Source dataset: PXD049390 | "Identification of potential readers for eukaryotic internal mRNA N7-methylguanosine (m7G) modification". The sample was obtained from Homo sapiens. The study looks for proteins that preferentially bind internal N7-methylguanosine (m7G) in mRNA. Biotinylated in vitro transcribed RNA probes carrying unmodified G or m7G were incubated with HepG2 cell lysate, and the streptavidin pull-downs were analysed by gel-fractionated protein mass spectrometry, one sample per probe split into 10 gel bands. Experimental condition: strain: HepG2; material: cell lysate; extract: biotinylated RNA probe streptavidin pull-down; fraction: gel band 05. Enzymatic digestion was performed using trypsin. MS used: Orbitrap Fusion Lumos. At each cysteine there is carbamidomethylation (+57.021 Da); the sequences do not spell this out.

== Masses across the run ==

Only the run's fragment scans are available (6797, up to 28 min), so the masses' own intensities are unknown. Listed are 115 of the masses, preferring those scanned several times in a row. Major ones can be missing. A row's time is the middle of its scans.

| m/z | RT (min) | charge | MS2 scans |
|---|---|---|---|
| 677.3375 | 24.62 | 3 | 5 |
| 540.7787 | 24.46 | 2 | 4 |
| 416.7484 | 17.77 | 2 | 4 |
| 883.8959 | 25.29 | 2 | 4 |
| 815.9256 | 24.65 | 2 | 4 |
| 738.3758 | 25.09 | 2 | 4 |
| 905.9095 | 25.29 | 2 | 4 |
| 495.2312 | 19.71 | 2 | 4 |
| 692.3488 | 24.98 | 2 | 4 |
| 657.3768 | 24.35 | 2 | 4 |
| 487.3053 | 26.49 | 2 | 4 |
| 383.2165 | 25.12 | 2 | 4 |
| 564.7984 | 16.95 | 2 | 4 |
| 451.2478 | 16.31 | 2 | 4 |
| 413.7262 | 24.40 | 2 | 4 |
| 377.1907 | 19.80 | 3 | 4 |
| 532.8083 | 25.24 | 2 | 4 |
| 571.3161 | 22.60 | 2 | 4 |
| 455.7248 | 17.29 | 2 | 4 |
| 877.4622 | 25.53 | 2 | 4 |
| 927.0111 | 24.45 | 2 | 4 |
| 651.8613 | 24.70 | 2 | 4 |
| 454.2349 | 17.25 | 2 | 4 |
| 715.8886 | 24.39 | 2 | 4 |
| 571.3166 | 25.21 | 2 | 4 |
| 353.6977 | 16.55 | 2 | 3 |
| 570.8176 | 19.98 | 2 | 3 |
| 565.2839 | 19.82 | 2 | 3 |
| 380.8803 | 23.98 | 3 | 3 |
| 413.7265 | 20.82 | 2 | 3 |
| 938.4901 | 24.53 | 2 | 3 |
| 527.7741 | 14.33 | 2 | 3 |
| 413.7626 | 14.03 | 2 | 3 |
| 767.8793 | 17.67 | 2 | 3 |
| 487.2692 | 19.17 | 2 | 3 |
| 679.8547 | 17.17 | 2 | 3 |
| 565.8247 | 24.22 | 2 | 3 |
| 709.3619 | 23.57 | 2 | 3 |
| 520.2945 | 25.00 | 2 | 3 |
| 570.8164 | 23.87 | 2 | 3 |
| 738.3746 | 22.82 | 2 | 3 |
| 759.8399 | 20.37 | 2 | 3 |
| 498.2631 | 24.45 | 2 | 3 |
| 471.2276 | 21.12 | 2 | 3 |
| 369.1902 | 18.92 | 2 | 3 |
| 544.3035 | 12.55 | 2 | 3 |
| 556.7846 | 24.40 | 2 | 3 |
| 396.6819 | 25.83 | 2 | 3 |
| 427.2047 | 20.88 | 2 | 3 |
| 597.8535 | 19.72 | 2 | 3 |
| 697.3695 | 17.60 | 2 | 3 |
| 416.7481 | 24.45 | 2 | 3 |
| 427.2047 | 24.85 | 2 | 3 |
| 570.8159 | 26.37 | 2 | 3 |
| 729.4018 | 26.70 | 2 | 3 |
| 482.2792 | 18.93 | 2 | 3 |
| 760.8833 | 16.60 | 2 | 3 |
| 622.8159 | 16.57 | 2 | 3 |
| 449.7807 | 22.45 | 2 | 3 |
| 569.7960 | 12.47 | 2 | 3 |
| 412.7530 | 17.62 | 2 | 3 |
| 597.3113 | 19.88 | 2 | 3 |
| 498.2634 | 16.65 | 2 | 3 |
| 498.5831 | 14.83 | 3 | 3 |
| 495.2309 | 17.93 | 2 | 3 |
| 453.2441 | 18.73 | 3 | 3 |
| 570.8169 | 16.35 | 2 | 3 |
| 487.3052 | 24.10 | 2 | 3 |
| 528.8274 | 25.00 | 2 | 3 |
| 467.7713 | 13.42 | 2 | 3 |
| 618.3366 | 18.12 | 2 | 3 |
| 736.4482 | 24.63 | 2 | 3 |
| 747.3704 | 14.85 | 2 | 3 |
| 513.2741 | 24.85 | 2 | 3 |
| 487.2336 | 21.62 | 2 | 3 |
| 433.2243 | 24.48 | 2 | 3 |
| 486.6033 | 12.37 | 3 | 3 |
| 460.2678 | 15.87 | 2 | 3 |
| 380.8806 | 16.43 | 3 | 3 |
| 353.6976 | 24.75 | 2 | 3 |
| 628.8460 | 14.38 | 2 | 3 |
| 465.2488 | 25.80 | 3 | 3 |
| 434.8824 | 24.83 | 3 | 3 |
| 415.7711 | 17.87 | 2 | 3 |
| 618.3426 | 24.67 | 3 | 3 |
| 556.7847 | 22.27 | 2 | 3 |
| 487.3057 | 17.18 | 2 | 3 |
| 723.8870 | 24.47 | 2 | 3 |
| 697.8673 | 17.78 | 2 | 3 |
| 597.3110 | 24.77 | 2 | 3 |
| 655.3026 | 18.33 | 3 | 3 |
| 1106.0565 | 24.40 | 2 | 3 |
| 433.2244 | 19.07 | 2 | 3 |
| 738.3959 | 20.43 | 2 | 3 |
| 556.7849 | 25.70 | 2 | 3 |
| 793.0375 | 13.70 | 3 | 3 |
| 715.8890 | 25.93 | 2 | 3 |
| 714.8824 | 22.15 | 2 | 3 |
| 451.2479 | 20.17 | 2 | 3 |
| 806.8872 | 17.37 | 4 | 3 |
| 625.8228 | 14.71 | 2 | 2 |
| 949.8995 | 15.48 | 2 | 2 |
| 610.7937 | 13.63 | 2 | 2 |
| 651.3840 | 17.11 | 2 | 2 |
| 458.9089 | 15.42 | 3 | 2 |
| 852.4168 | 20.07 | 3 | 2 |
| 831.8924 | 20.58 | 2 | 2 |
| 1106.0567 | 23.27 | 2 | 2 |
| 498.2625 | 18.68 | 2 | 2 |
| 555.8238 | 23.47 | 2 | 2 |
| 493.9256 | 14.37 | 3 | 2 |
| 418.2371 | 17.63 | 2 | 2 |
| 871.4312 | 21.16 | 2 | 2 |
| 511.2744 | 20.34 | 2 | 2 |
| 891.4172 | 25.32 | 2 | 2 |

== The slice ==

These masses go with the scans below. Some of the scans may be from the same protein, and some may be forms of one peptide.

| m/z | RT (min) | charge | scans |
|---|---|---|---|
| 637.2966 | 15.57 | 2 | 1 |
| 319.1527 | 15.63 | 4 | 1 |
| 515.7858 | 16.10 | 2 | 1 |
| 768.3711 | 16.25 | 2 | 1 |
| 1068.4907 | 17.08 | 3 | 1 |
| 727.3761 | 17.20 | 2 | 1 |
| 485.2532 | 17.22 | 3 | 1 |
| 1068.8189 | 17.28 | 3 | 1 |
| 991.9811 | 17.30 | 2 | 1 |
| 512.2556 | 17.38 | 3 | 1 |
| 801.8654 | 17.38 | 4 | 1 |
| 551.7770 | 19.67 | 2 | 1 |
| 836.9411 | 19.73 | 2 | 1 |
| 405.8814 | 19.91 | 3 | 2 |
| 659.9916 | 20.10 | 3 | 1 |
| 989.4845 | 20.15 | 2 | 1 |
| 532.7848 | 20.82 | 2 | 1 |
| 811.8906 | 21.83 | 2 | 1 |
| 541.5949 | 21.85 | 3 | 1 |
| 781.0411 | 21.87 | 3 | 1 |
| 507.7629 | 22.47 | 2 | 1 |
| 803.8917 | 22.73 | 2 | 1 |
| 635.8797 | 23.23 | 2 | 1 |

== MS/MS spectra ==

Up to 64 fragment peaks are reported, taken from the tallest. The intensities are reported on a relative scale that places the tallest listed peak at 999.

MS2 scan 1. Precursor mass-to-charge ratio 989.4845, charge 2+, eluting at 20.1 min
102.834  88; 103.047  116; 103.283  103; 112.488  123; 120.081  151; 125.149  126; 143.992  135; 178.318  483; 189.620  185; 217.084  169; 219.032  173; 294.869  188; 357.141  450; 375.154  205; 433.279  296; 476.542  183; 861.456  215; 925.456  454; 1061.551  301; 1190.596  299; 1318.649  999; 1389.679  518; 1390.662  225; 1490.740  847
Labelled peaks:
433.279	y4
1061.551	y10
1190.596	y11
1318.649	y13
1389.679	y14
1490.740	y15
375.154	b4
357.141	b4-18
217.084	int(SE)
Possible peptides:
#1 SASELTAGAEAEAEEVKTGK 0.90

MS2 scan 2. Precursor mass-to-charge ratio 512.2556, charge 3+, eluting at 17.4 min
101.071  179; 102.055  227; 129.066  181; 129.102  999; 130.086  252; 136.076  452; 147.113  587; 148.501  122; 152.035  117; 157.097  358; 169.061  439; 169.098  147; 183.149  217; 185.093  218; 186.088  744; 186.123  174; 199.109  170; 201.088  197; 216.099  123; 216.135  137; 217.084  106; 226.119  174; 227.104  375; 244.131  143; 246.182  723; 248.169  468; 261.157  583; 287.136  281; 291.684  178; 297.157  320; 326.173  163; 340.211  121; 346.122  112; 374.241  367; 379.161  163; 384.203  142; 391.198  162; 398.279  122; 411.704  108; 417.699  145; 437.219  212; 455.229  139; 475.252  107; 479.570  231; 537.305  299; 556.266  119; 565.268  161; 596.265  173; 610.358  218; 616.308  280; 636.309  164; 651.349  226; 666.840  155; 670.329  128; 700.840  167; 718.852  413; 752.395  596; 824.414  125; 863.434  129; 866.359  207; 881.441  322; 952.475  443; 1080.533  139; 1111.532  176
Labelled peaks:
147.113	y1
261.157	y2
374.241	y3
537.305	y4
651.349	y5
326.173	y5^2+
752.395	y6
881.441	y7
952.475	y8
1080.533	y9
186.088	b2
287.136	b3
455.229	b5
129.102	y1-18
130.086	y1-17
244.131	y2-17
863.434	y7-18
616.308	y11-17^2+
169.061	b2-17
437.219	b5-18
565.268	b6-18
636.309	b7-18
169.098	int(PA)
199.109	int(TP)
201.088	int(AE)
216.099	int(TN)
297.157	int(PAQ)
379.161	int(TNY)
391.198	int(NYL)
101.071	immonium Q
102.055	immonium E
136.076	immonium Y
Possible peptides:
#1 GQTPAQAETNYLNK 0.99

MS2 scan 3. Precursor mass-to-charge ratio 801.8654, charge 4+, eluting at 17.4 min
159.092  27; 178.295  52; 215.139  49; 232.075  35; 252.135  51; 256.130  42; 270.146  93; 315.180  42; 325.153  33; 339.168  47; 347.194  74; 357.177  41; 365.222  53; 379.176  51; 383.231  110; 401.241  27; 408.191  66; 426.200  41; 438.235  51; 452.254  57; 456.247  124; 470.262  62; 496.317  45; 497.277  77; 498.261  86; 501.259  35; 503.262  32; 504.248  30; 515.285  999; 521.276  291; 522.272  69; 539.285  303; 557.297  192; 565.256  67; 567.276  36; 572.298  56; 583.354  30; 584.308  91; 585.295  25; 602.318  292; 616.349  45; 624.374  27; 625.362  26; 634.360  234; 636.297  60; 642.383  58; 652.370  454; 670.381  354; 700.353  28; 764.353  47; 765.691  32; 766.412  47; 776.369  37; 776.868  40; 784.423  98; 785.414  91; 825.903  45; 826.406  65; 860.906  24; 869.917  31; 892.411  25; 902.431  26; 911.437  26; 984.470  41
Labelled peaks:
379.176	y3
565.256	y4
636.297	y5
764.353	y6
892.411	y7
232.075	b2
776.369	b14^2+
825.903	b15^2+
315.180	y3-64
501.259	y4-64
572.298	y5-64
700.353	y6-64
860.906	b16-17^2+
911.437	b17-17^2+
159.092	immonium W
776.868	b14^2+ M+1
826.406	b15^2+ M+1
Possible peptides:
#1 ACATKPEELSVHNNVSTQSN(deam)GSQQAWGM(ox)R 0.30
#2 ACATKPEELSVHNNVSTQ(deam)SNGSQQAWGM(ox)R 0.25
#3 ACATKPEELSVHN(deam)NVSTQSNGSQQAWGM(ox)R 0.15
#4 ACATKPEELSVHNN(deam)VSTQSNGSQQAWGM(ox)R 0.15
#5 anything else 0.15
Same sequence; the site is what is uncertain.

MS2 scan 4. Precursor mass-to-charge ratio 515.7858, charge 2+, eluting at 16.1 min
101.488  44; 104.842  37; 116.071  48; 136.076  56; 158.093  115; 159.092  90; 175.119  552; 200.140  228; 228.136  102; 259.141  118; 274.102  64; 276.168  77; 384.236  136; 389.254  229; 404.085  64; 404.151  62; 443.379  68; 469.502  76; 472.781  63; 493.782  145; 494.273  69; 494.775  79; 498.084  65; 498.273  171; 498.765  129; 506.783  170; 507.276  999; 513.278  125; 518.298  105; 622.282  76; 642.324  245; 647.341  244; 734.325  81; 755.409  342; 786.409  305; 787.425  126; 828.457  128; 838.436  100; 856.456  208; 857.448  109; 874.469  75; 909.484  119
Labelled peaks:
175.119	y1
276.168	y2
389.254	y3
518.298	y4
647.341	y5
228.136	b2
384.236	b3
513.278	b4
642.324	b5
755.409	b6
856.456	b7
158.093	y1-17
259.141	y2-17
786.409	y6-17
838.436	b7-18
200.140	a2
828.457	a7
506.783	precursor-18^2+
507.276	precursor-17^2+
Possible peptides:
#1 NLREELTR 0.99

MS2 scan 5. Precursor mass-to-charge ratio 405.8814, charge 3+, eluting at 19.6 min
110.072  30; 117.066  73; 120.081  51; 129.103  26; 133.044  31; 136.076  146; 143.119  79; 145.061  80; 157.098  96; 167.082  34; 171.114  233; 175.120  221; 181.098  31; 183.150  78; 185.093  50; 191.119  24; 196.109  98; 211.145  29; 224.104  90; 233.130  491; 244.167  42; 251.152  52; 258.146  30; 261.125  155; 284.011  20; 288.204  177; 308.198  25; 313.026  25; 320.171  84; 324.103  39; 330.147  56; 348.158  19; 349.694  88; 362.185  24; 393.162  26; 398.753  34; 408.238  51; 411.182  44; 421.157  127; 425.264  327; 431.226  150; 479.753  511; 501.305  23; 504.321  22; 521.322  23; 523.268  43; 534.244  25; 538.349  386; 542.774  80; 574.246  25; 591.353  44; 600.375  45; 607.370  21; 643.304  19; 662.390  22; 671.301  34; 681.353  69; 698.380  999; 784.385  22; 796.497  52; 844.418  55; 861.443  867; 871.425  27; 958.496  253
Labelled peaks:
175.120	y1
288.204	y2
425.264	y3
538.349	y4
698.380	y5
349.694	y5^2+
861.443	y6
431.226	y6^2+
958.496	y7
479.753	y7^2+
320.171	y7^3+
523.268	y8^2+
171.114	b2
258.146	b3
408.238	y3-17
521.322	y4-17
681.353	y5-17
844.418	y6-17
542.774	y9-18^2+
143.119	a2
117.066	int(GS-28)
145.061	int(GS)
157.098	int(SP-28)
167.082	int(SP-18)
185.093	int(SP)
233.130	int(PY-28)
251.152	int(LH)
261.125	int(PY)
324.103	int(YC)
330.147	int(SPY-18)
348.158	int(SPY)
411.182	int(CLH)
421.157	int(PYC)
534.244	int(PYCL)
574.246	int(YCLH)
671.301	int(PYCLH)
784.385	int(PYCLHL)
110.072	immonium H
133.044	immonium C(cam)
136.076	immonium Y
Possible peptides:
#1 IGSPYCLHLR 0.99

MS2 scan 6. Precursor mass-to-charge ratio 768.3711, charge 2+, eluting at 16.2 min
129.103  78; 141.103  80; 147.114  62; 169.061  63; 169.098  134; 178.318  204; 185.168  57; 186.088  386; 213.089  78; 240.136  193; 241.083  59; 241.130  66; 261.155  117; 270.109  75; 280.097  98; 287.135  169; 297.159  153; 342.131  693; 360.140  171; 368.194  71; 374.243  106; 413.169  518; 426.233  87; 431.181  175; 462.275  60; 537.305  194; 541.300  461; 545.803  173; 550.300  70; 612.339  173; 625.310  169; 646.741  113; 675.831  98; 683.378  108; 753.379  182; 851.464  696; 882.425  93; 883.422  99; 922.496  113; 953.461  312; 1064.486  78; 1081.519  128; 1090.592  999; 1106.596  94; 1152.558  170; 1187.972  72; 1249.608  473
Against scan 2, this peptide measures about 0.98 Da heavier. The peaks in common include that scan's b2, b3, y1, y2, y3 and y4. Shifted by that mass: scan 2's y6 to 753.379, y7 to 882.425, y8 to 953.461, y9 to 1081.519.
Labelled peaks:
147.114	y1
261.155	y2
374.243	y3
537.305	y4
753.379	y6
882.425	y7
953.461	y8
1081.519	y9
1152.558	y10
1249.608	y11
625.310	y11^2+
675.831	y12^2+
186.088	b2
287.135	b3
129.103	y1-18
1064.486	y9-17
169.061	b2-17
270.109	b3-17
297.159	int(PAQ)
368.194	int(PAQA)
883.422	y7 M+1
Possible peptides:
#1 GQTPAQAETN(deam)YLNK 0.98

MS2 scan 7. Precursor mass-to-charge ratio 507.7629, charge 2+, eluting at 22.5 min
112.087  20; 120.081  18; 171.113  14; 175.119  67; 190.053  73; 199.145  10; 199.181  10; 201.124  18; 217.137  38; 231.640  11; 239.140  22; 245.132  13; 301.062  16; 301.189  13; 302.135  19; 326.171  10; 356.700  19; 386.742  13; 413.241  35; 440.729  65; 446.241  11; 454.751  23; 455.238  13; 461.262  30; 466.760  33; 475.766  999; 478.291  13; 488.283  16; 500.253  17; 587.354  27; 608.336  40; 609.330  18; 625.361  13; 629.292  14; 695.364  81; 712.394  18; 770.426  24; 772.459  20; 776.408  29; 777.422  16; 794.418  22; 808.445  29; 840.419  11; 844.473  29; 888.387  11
Labelled peaks:
175.119	y1
478.291	y3
625.361	y4
712.394	y5
356.700	y5^2+
413.241	y6^2+
190.053	b1
840.419	b6
461.262	y3-17
608.336	y4-17
695.364	y5-17
808.445	y6-17
239.140	b2-64
326.171	b3-64
475.766	precursor-64^2+
112.087	immonium R-17
120.081	immonium F
Possible peptides:
#1 (ac)-M(ox)LSFFRR 0.99

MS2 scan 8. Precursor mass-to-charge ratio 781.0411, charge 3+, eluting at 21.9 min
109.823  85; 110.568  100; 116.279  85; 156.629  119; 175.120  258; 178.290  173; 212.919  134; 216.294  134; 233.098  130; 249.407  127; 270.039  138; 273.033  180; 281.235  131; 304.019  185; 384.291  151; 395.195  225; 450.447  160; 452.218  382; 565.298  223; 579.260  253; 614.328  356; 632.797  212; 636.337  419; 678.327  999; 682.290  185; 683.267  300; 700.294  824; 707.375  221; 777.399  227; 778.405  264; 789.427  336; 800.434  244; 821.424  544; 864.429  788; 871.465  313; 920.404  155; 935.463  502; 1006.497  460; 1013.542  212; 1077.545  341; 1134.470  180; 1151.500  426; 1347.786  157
Labelled peaks:
175.120	y1
579.260	y5
678.327	y6
777.399	y7
864.429	y8
935.463	y9
1006.497	y10
1077.545	y11
821.424	y17^2+
700.294	b7
1151.500	b12
614.328	y6-64
800.434	y8-64
871.465	y9-64
1013.542	y11-64
789.427	y17-64^2+
682.290	b7-18
683.267	b7-17
1134.470	b12-17
395.195	int(PPAE)
452.218	int(PPAEG)
565.298	int(PPAEGL)
Possible peptides:
#1 AGQEEGQPPAEGLAAASVVM(ox)AADR 0.90

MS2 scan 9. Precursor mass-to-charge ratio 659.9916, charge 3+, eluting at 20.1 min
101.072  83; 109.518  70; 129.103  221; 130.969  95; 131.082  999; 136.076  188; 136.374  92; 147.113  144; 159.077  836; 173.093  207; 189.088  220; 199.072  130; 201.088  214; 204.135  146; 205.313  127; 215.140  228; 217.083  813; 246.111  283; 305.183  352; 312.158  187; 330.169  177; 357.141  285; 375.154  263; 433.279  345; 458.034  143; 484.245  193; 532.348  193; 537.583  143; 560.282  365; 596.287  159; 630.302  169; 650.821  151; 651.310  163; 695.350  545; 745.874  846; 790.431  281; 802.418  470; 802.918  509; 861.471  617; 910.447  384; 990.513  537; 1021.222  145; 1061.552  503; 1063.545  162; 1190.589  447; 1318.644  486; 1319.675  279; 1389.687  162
The same neutral mass as scan 1, at another charge and at about the same time. The peaks in common include that scan's b4, y4, y10, y11, y13 and y14.
Labelled peaks:
147.113	y1
204.135	y2
305.183	y3
433.279	y4
532.348	y5
790.431	y7
861.471	y8
990.513	y9
1061.552	y10
1190.589	y11
1318.644	y13
1389.687	y14
695.350	y14^2+
745.874	y15^2+
802.418	y16^2+
910.447	y18^2+
159.077	b2
246.111	b3
375.154	b4
129.103	y1-18
650.821	y13-18^2+
357.141	b4-18
131.082	a2
173.093	int(TA)
189.088	int(SE-28)
199.072	int(SE-18)
201.088	int(AE)
215.140	int(LT)
217.083	int(SE)
312.158	int(SEL-18)
330.169	int(SEL)
802.918	y16^2+ M+1
Possible peptides:
#1 SASELTAGAEAEAEEVKTGK 0.99

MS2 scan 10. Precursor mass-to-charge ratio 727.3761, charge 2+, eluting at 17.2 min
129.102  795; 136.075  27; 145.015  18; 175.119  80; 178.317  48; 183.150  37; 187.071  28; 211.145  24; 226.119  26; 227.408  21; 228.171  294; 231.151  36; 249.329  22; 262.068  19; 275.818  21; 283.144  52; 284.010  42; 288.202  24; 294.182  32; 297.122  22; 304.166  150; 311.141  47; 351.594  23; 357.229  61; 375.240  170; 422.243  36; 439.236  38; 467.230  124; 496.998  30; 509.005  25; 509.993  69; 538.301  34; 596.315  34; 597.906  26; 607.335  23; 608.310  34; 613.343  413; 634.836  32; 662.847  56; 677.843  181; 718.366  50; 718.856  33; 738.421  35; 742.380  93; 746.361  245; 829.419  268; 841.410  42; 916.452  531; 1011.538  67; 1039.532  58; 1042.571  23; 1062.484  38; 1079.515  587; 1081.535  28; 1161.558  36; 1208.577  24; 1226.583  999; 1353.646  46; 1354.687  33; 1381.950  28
Labelled peaks:
175.119	y1
288.202	y2
613.343	y5
742.380	y6
829.419	y7
916.452	y8
1079.515	y9
1226.583	y10
1354.687	y11
677.843	y11^2+
228.171	b2
375.240	b3
538.301	b4
841.410	b7
596.315	y5-17
1062.484	y9-17
1208.577	y10-18
211.145	b2-17
357.229	b3-18
608.310	b5-17
718.366	precursor-18^2+
283.144	int(FY-28)
311.141	int(FY)
439.236	int(KFY)
136.075	immonium Y
Possible peptides:
#1 VKFYSSEPNNLR 0.99

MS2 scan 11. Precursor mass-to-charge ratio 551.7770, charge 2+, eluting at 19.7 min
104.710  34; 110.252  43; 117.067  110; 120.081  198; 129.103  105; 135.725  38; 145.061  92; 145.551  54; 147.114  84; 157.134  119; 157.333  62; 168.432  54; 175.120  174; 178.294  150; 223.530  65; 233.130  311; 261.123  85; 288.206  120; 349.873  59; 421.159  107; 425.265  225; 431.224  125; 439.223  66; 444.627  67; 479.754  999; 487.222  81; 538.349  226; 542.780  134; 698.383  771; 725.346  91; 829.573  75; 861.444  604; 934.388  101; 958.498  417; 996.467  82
Relative to scan 5, the neutral mass is about 113.08 Da lighter. The peaks in common include that scan's y2, y3, y4, y5, y6, y6^2+, y7 and y7^2+. Shifted by that mass: scan 5's b3 to 145.061 (b2 here).
Labelled peaks:
175.120	y1
288.206	y2
425.265	y3
538.349	y4
698.383	y5
861.444	y6
431.224	y6^2+
958.498	y7
479.754	y7^2+
145.061	b2
117.067	a2
542.780	precursor-18^2+
233.130	int(PY-28)
261.123	int(PY)
421.159	int(PYC)
Possible peptides:
#1 GSPYCLHLR 0.99

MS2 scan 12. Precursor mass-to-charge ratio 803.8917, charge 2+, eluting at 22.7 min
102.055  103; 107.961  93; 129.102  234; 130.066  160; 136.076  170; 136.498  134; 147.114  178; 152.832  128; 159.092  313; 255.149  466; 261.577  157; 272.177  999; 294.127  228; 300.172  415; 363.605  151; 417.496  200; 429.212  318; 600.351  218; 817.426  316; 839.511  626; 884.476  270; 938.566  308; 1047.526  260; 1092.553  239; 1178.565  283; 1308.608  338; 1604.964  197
Labelled peaks:
147.114	y1
884.476	y8
1047.526	y9
1178.565	y10
300.172	b2
429.212	b3
129.102	y1-18
272.177	a2
102.055	immonium E
136.076	immonium Y
159.092	immonium W
Possible peptides:
#1 WLEMYGVDMHVVK 0.90

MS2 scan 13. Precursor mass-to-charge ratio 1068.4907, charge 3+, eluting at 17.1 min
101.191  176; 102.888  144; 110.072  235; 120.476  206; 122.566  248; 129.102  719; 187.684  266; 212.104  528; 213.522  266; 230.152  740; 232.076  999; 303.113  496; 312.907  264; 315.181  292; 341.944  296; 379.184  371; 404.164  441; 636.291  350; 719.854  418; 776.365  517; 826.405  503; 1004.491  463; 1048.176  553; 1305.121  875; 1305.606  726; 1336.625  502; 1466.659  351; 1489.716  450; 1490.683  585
Labelled peaks:
379.184	y3
636.291	y5
1466.659	y13
1336.625	y24^2+
232.076	b2
303.113	b3
404.164	b4
776.365	b14^2+
315.181	y3-64
1305.606	b12-18
110.072	immonium H
Possible peptides:
#1 ACATKPEELSVHNNVSTQSNGSQQAWGM(ox)R 0.90

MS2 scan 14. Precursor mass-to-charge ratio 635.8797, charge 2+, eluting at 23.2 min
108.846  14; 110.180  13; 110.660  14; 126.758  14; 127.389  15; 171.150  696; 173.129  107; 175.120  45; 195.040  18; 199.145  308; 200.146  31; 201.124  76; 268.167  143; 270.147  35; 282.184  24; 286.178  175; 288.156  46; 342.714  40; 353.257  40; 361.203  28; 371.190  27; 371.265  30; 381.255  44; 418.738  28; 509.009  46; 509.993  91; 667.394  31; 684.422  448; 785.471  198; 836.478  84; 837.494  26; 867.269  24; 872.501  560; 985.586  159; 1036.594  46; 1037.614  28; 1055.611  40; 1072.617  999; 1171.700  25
Labelled peaks:
175.120	y1
361.203	y2
684.422	y5
342.714	y5^2+
785.471	y6
872.501	y7
985.586	y8
1072.617	y9
1171.700	y10
199.145	b2
286.178	b3
667.394	y5-17
268.167	b3-18
381.255	b4-18
171.150	a2
173.129	int(SL-28)
201.124	int(SL)
270.147	int(SLS-18)
288.156	int(SLS)
Possible peptides:
#1 VVSLSTPIIWR 0.99

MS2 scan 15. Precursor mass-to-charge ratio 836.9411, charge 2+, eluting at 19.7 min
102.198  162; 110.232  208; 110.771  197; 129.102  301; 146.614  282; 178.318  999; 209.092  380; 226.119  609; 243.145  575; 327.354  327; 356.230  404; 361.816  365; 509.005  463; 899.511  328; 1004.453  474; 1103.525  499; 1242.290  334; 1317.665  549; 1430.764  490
Labelled peaks:
1004.453	y9
1103.525	y10
1317.665	y12
1430.764	y13
243.145	b2
356.230	b3
129.102	y1-18
226.119	b2-17
Possible peptides:
#1 NKLTLVVVEDDDQGK 0.90

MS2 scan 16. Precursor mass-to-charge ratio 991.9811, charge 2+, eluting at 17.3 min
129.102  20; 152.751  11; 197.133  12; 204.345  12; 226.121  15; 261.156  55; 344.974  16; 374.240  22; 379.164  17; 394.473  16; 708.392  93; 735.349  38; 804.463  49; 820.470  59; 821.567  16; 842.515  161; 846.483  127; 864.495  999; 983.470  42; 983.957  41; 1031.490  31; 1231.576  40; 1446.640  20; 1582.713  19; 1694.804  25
Relative to scan 2, this peptide measures about 448.20 Da heavier. Recurring here: scan 2's y2 and y3. Shifted by that mass: that scan's b3 to 735.349 (b6 here).
Labelled peaks:
261.156	y2
374.240	y3
735.349	b6
1031.490	b9
1231.576	b11
1446.640	b13
129.102	y1-18
983.470	precursor-17^2+
Possible peptides:
#1 EYRGQTPAQAETNYLNK 0.90

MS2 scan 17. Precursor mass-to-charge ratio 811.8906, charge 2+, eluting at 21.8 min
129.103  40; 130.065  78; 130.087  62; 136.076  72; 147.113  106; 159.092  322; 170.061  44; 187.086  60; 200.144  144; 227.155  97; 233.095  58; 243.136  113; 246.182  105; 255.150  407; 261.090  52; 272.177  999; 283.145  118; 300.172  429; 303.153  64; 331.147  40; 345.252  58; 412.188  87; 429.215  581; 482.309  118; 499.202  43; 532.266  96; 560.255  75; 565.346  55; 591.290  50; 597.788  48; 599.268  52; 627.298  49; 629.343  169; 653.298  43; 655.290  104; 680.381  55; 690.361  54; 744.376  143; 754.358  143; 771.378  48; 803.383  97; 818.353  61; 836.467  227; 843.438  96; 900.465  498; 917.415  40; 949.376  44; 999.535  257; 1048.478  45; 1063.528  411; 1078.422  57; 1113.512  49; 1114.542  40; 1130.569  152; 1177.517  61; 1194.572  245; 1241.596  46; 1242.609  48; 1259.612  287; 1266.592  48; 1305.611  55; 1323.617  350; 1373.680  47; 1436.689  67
Against scan 12, this peptide measures about 16.00 Da heavier. Shared peaks include that scan's b2, b3 and y1. Moved by the same mass: that scan's y8 to 900.465, y9 to 1063.528, y10 to 1194.572.
Labelled peaks:
147.113	y1
246.182	y2
345.252	y3
482.309	y4
629.343	y5
744.376	y6
843.438	y7
900.465	y8
1063.528	y9
532.266	y9^2+
1194.572	y10
597.788	y10^2+
1323.617	y11
1436.689	y12
300.172	b2
429.215	b3
560.255	b4
129.103	y1-18
130.087	y1-17
565.346	y5-64
836.467	y8-64
999.535	y9-64
1130.569	y10-64
1259.612	y11-64
1305.611	y11-18
653.298	y11-18^2+
272.177	a2
803.383	precursor-17^2+
233.095	int(EM-28)
243.136	int(LE)
261.090	int(EM)
499.202	int(VDM(ox)H)
136.076	immonium Y
159.092	immonium W
Possible peptides:
#1 WLEMYGVDM(ox)HVVK 0.99

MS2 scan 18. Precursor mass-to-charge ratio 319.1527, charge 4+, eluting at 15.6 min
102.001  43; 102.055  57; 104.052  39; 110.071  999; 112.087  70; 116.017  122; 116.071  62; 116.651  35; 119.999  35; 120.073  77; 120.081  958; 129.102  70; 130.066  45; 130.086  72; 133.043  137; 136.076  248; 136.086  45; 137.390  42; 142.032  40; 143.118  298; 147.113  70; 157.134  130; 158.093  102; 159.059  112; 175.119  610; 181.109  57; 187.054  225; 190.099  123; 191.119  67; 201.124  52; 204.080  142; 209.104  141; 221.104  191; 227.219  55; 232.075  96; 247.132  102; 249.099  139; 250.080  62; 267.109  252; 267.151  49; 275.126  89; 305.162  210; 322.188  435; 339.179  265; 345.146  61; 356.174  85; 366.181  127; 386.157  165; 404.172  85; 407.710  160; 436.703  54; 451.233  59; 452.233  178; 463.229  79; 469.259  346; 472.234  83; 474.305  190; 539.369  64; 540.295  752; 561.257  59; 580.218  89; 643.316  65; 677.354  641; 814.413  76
Labelled peaks:
175.119	y1
322.188	y2
469.259	y3
540.295	y4
677.354	y5
339.179	y5^2+
814.413	y6
407.710	y6^2+
472.234	y7^2+
232.075	b2
158.093	y1-17
305.162	y2-17
452.233	y3-17
463.229	y7-18^2+
133.043	a1
204.080	a2
181.109	int(HA-28)
209.104	int(HA)
247.132	int(HH-28)
249.099	int(EH-18)
267.109	int(EH)
275.126	int(HH)
356.174	int(HAF)
366.181	int(VEH)
386.157	int(EHH-18)
404.172	int(EHH)
102.055	immonium E
110.071	immonium H
112.087	immonium R-17
120.081	immonium F
Possible peptides:
#1 CAVEHHAFFR 0.99

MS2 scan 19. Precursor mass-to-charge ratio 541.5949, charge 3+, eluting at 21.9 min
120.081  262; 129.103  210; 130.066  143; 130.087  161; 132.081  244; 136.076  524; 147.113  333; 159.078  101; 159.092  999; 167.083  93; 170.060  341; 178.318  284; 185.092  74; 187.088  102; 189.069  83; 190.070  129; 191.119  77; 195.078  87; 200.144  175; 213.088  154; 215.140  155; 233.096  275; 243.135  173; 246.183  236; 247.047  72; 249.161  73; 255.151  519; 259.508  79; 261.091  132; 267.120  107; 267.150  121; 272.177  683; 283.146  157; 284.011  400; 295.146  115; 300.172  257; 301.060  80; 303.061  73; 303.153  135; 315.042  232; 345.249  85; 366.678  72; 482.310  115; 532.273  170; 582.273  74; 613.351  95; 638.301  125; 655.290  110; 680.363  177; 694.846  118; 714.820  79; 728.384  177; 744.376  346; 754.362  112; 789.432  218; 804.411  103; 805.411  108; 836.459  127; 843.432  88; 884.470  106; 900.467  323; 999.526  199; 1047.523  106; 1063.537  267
The same neutral mass as scan 17, at another charge and at about the same time. The peaks in common include that scan's y2, y3, y4, y6, y7, y8, y9 and y9^2+.
Labelled peaks:
147.113	y1
246.183	y2
345.249	y3
482.310	y4
744.376	y6
843.432	y7
900.467	y8
1063.537	y9
532.273	y9^2+
300.172	b2
129.103	y1-18
130.087	y1-17
999.526	y9-64
272.177	a2
136.076	immonium Y
159.092	immonium W
Possible peptides:
#1 WLEMYGVDM(ox)HVVK 0.85
#2 WLEM(ox)YGVDMHVVK 0.15
Same sequence; the site is what is uncertain.

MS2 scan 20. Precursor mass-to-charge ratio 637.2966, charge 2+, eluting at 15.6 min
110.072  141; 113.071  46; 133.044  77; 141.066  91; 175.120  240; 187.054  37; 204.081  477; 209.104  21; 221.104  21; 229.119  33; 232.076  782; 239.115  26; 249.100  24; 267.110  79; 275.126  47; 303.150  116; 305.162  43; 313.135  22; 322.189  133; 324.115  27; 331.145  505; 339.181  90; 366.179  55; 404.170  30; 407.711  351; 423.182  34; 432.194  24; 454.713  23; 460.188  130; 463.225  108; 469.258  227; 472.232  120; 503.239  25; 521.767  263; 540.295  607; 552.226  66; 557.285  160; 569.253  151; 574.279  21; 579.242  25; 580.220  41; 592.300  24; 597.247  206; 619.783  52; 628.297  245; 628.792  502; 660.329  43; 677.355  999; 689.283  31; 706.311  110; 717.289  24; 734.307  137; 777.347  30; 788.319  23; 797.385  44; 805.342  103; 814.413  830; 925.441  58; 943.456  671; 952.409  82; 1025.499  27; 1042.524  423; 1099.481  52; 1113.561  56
Same neutral mass as scan 18, in a different charge state and at about the same time. Shared peaks include that scan's y2, y3, y4, y5, y5^2+, y6, y6^2+ and y7^2+.
Labelled peaks:
175.120	y1
322.189	y2
469.258	y3
540.295	y4
677.355	y5
339.181	y5^2+
814.413	y6
407.711	y6^2+
943.456	y7
472.232	y7^2+
1042.524	y8
521.767	y8^2+
1113.561	y9
557.285	y9^2+
232.076	b2
331.145	b3
460.188	b4
597.247	b5
734.307	b6
805.342	b7
952.409	b8
1099.481	b9
305.162	y2-17
660.329	y5-17
797.385	y6-17
925.441	y7-18
463.225	y7-18^2+
1025.499	y8-17
313.135	b3-18
579.242	b5-18
133.044	a1
204.081	a2
303.150	a3
432.194	a4
569.253	a5
706.311	a6
777.347	a7
628.297	precursor-18^2+
628.792	precursor-17^2+
209.104	int(HA)
229.119	int(VE)
239.115	int(EH-28)
249.100	int(EH-18)
267.110	int(EH)
275.126	int(HH)
366.179	int(VEH)
404.170	int(EHH)
503.239	int(VEHH)
110.072	immonium H
Possible peptides:
#1 CAVEHHAFFR 0.99

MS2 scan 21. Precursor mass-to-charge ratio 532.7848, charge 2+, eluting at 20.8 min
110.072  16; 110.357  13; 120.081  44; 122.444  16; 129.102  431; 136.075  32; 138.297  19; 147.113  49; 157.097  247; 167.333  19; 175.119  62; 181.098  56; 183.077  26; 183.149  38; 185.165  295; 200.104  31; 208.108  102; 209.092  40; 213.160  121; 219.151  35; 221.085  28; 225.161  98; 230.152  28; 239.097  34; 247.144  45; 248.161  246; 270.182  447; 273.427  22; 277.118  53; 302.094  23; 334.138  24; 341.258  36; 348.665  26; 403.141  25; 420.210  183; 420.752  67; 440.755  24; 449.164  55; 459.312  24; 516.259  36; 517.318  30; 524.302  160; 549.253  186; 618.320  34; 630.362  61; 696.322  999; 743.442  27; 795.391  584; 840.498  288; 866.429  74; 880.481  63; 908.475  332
Labelled peaks:
147.113	y1
248.161	y2
420.210	y4
549.253	y5
696.322	y6
348.665	y6^2+
795.391	y7
908.475	y8
157.097	b2
270.182	b3
230.152	y2-18
129.102	a2
185.165	int(VL-28)
213.160	int(VL)
219.151	int(VF-28)
247.144	int(VF)
277.118	int(FE)
334.138	int(FEG)
120.081	immonium F
Possible peptides:
#1 GVLVFEGDTK 0.99

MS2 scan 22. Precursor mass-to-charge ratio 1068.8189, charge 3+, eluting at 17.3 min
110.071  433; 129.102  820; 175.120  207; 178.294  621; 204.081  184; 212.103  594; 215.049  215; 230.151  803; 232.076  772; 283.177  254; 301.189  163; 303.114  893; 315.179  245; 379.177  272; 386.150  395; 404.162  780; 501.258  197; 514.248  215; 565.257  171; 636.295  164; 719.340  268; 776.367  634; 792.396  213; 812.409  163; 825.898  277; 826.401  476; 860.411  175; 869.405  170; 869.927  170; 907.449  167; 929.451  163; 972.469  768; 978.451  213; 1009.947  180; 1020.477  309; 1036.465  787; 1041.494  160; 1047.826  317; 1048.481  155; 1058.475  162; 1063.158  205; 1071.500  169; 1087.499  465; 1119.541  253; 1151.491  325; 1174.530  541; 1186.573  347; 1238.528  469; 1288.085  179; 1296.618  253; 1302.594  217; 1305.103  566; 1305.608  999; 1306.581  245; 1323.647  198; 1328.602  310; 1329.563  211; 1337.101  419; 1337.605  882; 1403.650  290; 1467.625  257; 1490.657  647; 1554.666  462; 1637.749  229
Against scan 13, the neutral mass is about 0.98 Da heavier. Recurring here: scan 13's b2, b3, b4, b14^2+, y3 and y5. Shifted by that mass, divided by the ion's charge: that scan's y13 to 1467.625, y24^2+ to 1337.101.
Labelled peaks:
175.120	y1
379.177	y3
565.257	y4
636.295	y5
1036.465	y9
1151.491	y10
1238.528	y11
1467.625	y13
1554.666	y14
1009.947	y18^2+
1337.101	y24^2+
232.076	b2
303.114	b3
404.162	b4
1087.499	b10
1186.573	b11
1323.647	b12
719.340	b13^2+
776.367	b14^2+
825.898	b15^2+
869.405	b16^2+
315.179	y3-64
501.258	y4-64
972.469	y9-64
1174.530	y11-64
1302.594	y12-64
1490.657	y14-64
1305.103	y24-64^2+
1328.602	y24-17^2+
386.150	b4-18
514.248	b5-18
860.411	b16-18^2+
204.081	a2
1063.158	precursor-17^3+
230.151	int(TK)
283.177	int(ATK-18)
301.189	int(ATK)
110.071	immonium H
826.401	b15^2+ M+1
1305.608	y24-64^2+ M+1
1337.605	y24^2+ M+1
Possible peptides:
#1 ACATKPEELSVHNNVSTQSN(deam)GSQQAWGM(ox)R 0.98

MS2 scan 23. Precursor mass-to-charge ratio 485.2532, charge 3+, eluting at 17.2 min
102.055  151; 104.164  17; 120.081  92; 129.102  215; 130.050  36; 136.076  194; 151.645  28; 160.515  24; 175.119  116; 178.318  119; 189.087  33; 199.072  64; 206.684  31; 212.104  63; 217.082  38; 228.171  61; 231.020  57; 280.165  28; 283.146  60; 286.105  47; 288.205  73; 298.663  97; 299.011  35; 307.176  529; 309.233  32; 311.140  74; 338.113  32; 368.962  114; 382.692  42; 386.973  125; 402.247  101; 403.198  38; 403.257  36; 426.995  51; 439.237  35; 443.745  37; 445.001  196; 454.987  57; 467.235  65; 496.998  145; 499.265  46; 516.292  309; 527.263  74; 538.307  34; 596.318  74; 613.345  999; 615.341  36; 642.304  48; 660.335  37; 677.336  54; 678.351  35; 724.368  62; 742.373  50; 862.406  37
The same neutral mass as scan 10, at another charge and at about the same time. The peaks in common include scan 10's b2, b4, y1, y2 and y5.
Labelled peaks:
175.119	y1
288.205	y2
402.247	y3
516.292	y4
613.345	y5
307.176	y5^2+
228.171	b2
538.307	b4
499.265	y4-17
596.318	y5-17
298.663	y5-17^2+
724.368	y6-18
189.087	int(SE-28)
199.072	int(SE-18)
212.104	int(PN)
217.082	int(SE)
283.146	int(FY-28)
311.140	int(FY)
439.237	int(KFY)
102.055	immonium E
120.081	immonium F
136.076	immonium Y
Possible peptides:
#1 VKFYSSEPNNLR 0.99

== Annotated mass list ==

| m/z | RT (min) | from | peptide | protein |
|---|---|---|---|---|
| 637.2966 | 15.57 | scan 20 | CAVEHHAFFR | EPB41L5 (or a close relative) |
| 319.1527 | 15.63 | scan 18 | CAVEHHAFFR | EPB41L5 (or a close relative) |
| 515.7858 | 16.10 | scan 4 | NLREELTR | EPB41L5 |
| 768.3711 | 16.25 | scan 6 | GQTPAQAETN(deam)YLNK | EPB41L5 |
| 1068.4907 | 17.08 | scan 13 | ACATKPEELSVHNNVSTQSNGSQQAWGM(ox)R | EPB41L5 |
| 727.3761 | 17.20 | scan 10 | VKFYSSEPNNLR | EPB41L5 |
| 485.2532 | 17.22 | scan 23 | VKFYSSEPNNLR | EPB41L5 |
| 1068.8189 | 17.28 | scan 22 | ACATKPEELSVHNNVSTQSN(deam)GSQQAWGM(ox)R | EPB41L5 |
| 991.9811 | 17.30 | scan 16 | EYRGQTPAQAETNYLNK | EPB41L5 |
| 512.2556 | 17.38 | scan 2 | GQTPAQAETNYLNK | EPB41L5 |
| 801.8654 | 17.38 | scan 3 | ACATKPEELSVHNNVSTQSN(deam)GSQQAWGM(ox)R (only a guess) | EPB41L5, if the peptide is right |
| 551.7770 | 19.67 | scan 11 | GSPYCLHLR | EPB41L5 |
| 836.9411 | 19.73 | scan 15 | NKLTLVVVEDDDQGK | EPB41L5 |
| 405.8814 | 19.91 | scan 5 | IGSPYCLHLR | EPB41L5 |
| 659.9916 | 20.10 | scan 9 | SASELTAGAEAEAEEVKTGK | TSPYL1 |
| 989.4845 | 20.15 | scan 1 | SASELTAGAEAEAEEVKTGK | TSPYL1 |
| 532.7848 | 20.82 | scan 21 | GVLVFEGDTK | EPB41L5 |
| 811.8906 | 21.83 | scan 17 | WLEMYGVDM(ox)HVVK | EPB41L5 |
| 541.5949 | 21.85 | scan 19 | WLEMYGVDM(ox)HVVK (site uncertain) | EPB41L5 |
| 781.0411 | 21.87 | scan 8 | AGQEEGQPPAEGLAAASVVM(ox)AADR | TSPYL1 |
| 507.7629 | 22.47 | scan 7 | (ac)-M(ox)LSFFRR | EPB41L5 |
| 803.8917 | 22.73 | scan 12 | WLEMYGVDMHVVK | EPB41L5 |
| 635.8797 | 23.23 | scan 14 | VVSLSTPIIWR | TSPYL1 |

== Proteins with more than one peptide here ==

- Scans 1, 8, 9 and 14: 3 peptides of Testis-specific Y-encoded-like protein 1 (TSPYL1, Q9H0U9). These scans cover residues 96-119, 140-159 and 348-358 of its 437 residues.
- Scans 2, 4, 5, 6, 7, 10, 11, 12, 13, 15, 16, 17, 18, 19, 20, 21, 22 and 23: 12 peptides of Band 4.1-like protein 5 (EPB41L5, Q9HCM4). These scans cover residues 1-7, 110-136, 207-223, 226-238, 253-262, 279-293, 315-324 and 384-412 of its 733 residues. 1 of the peptides could also come from a close relative. Scan 3 may belong here too.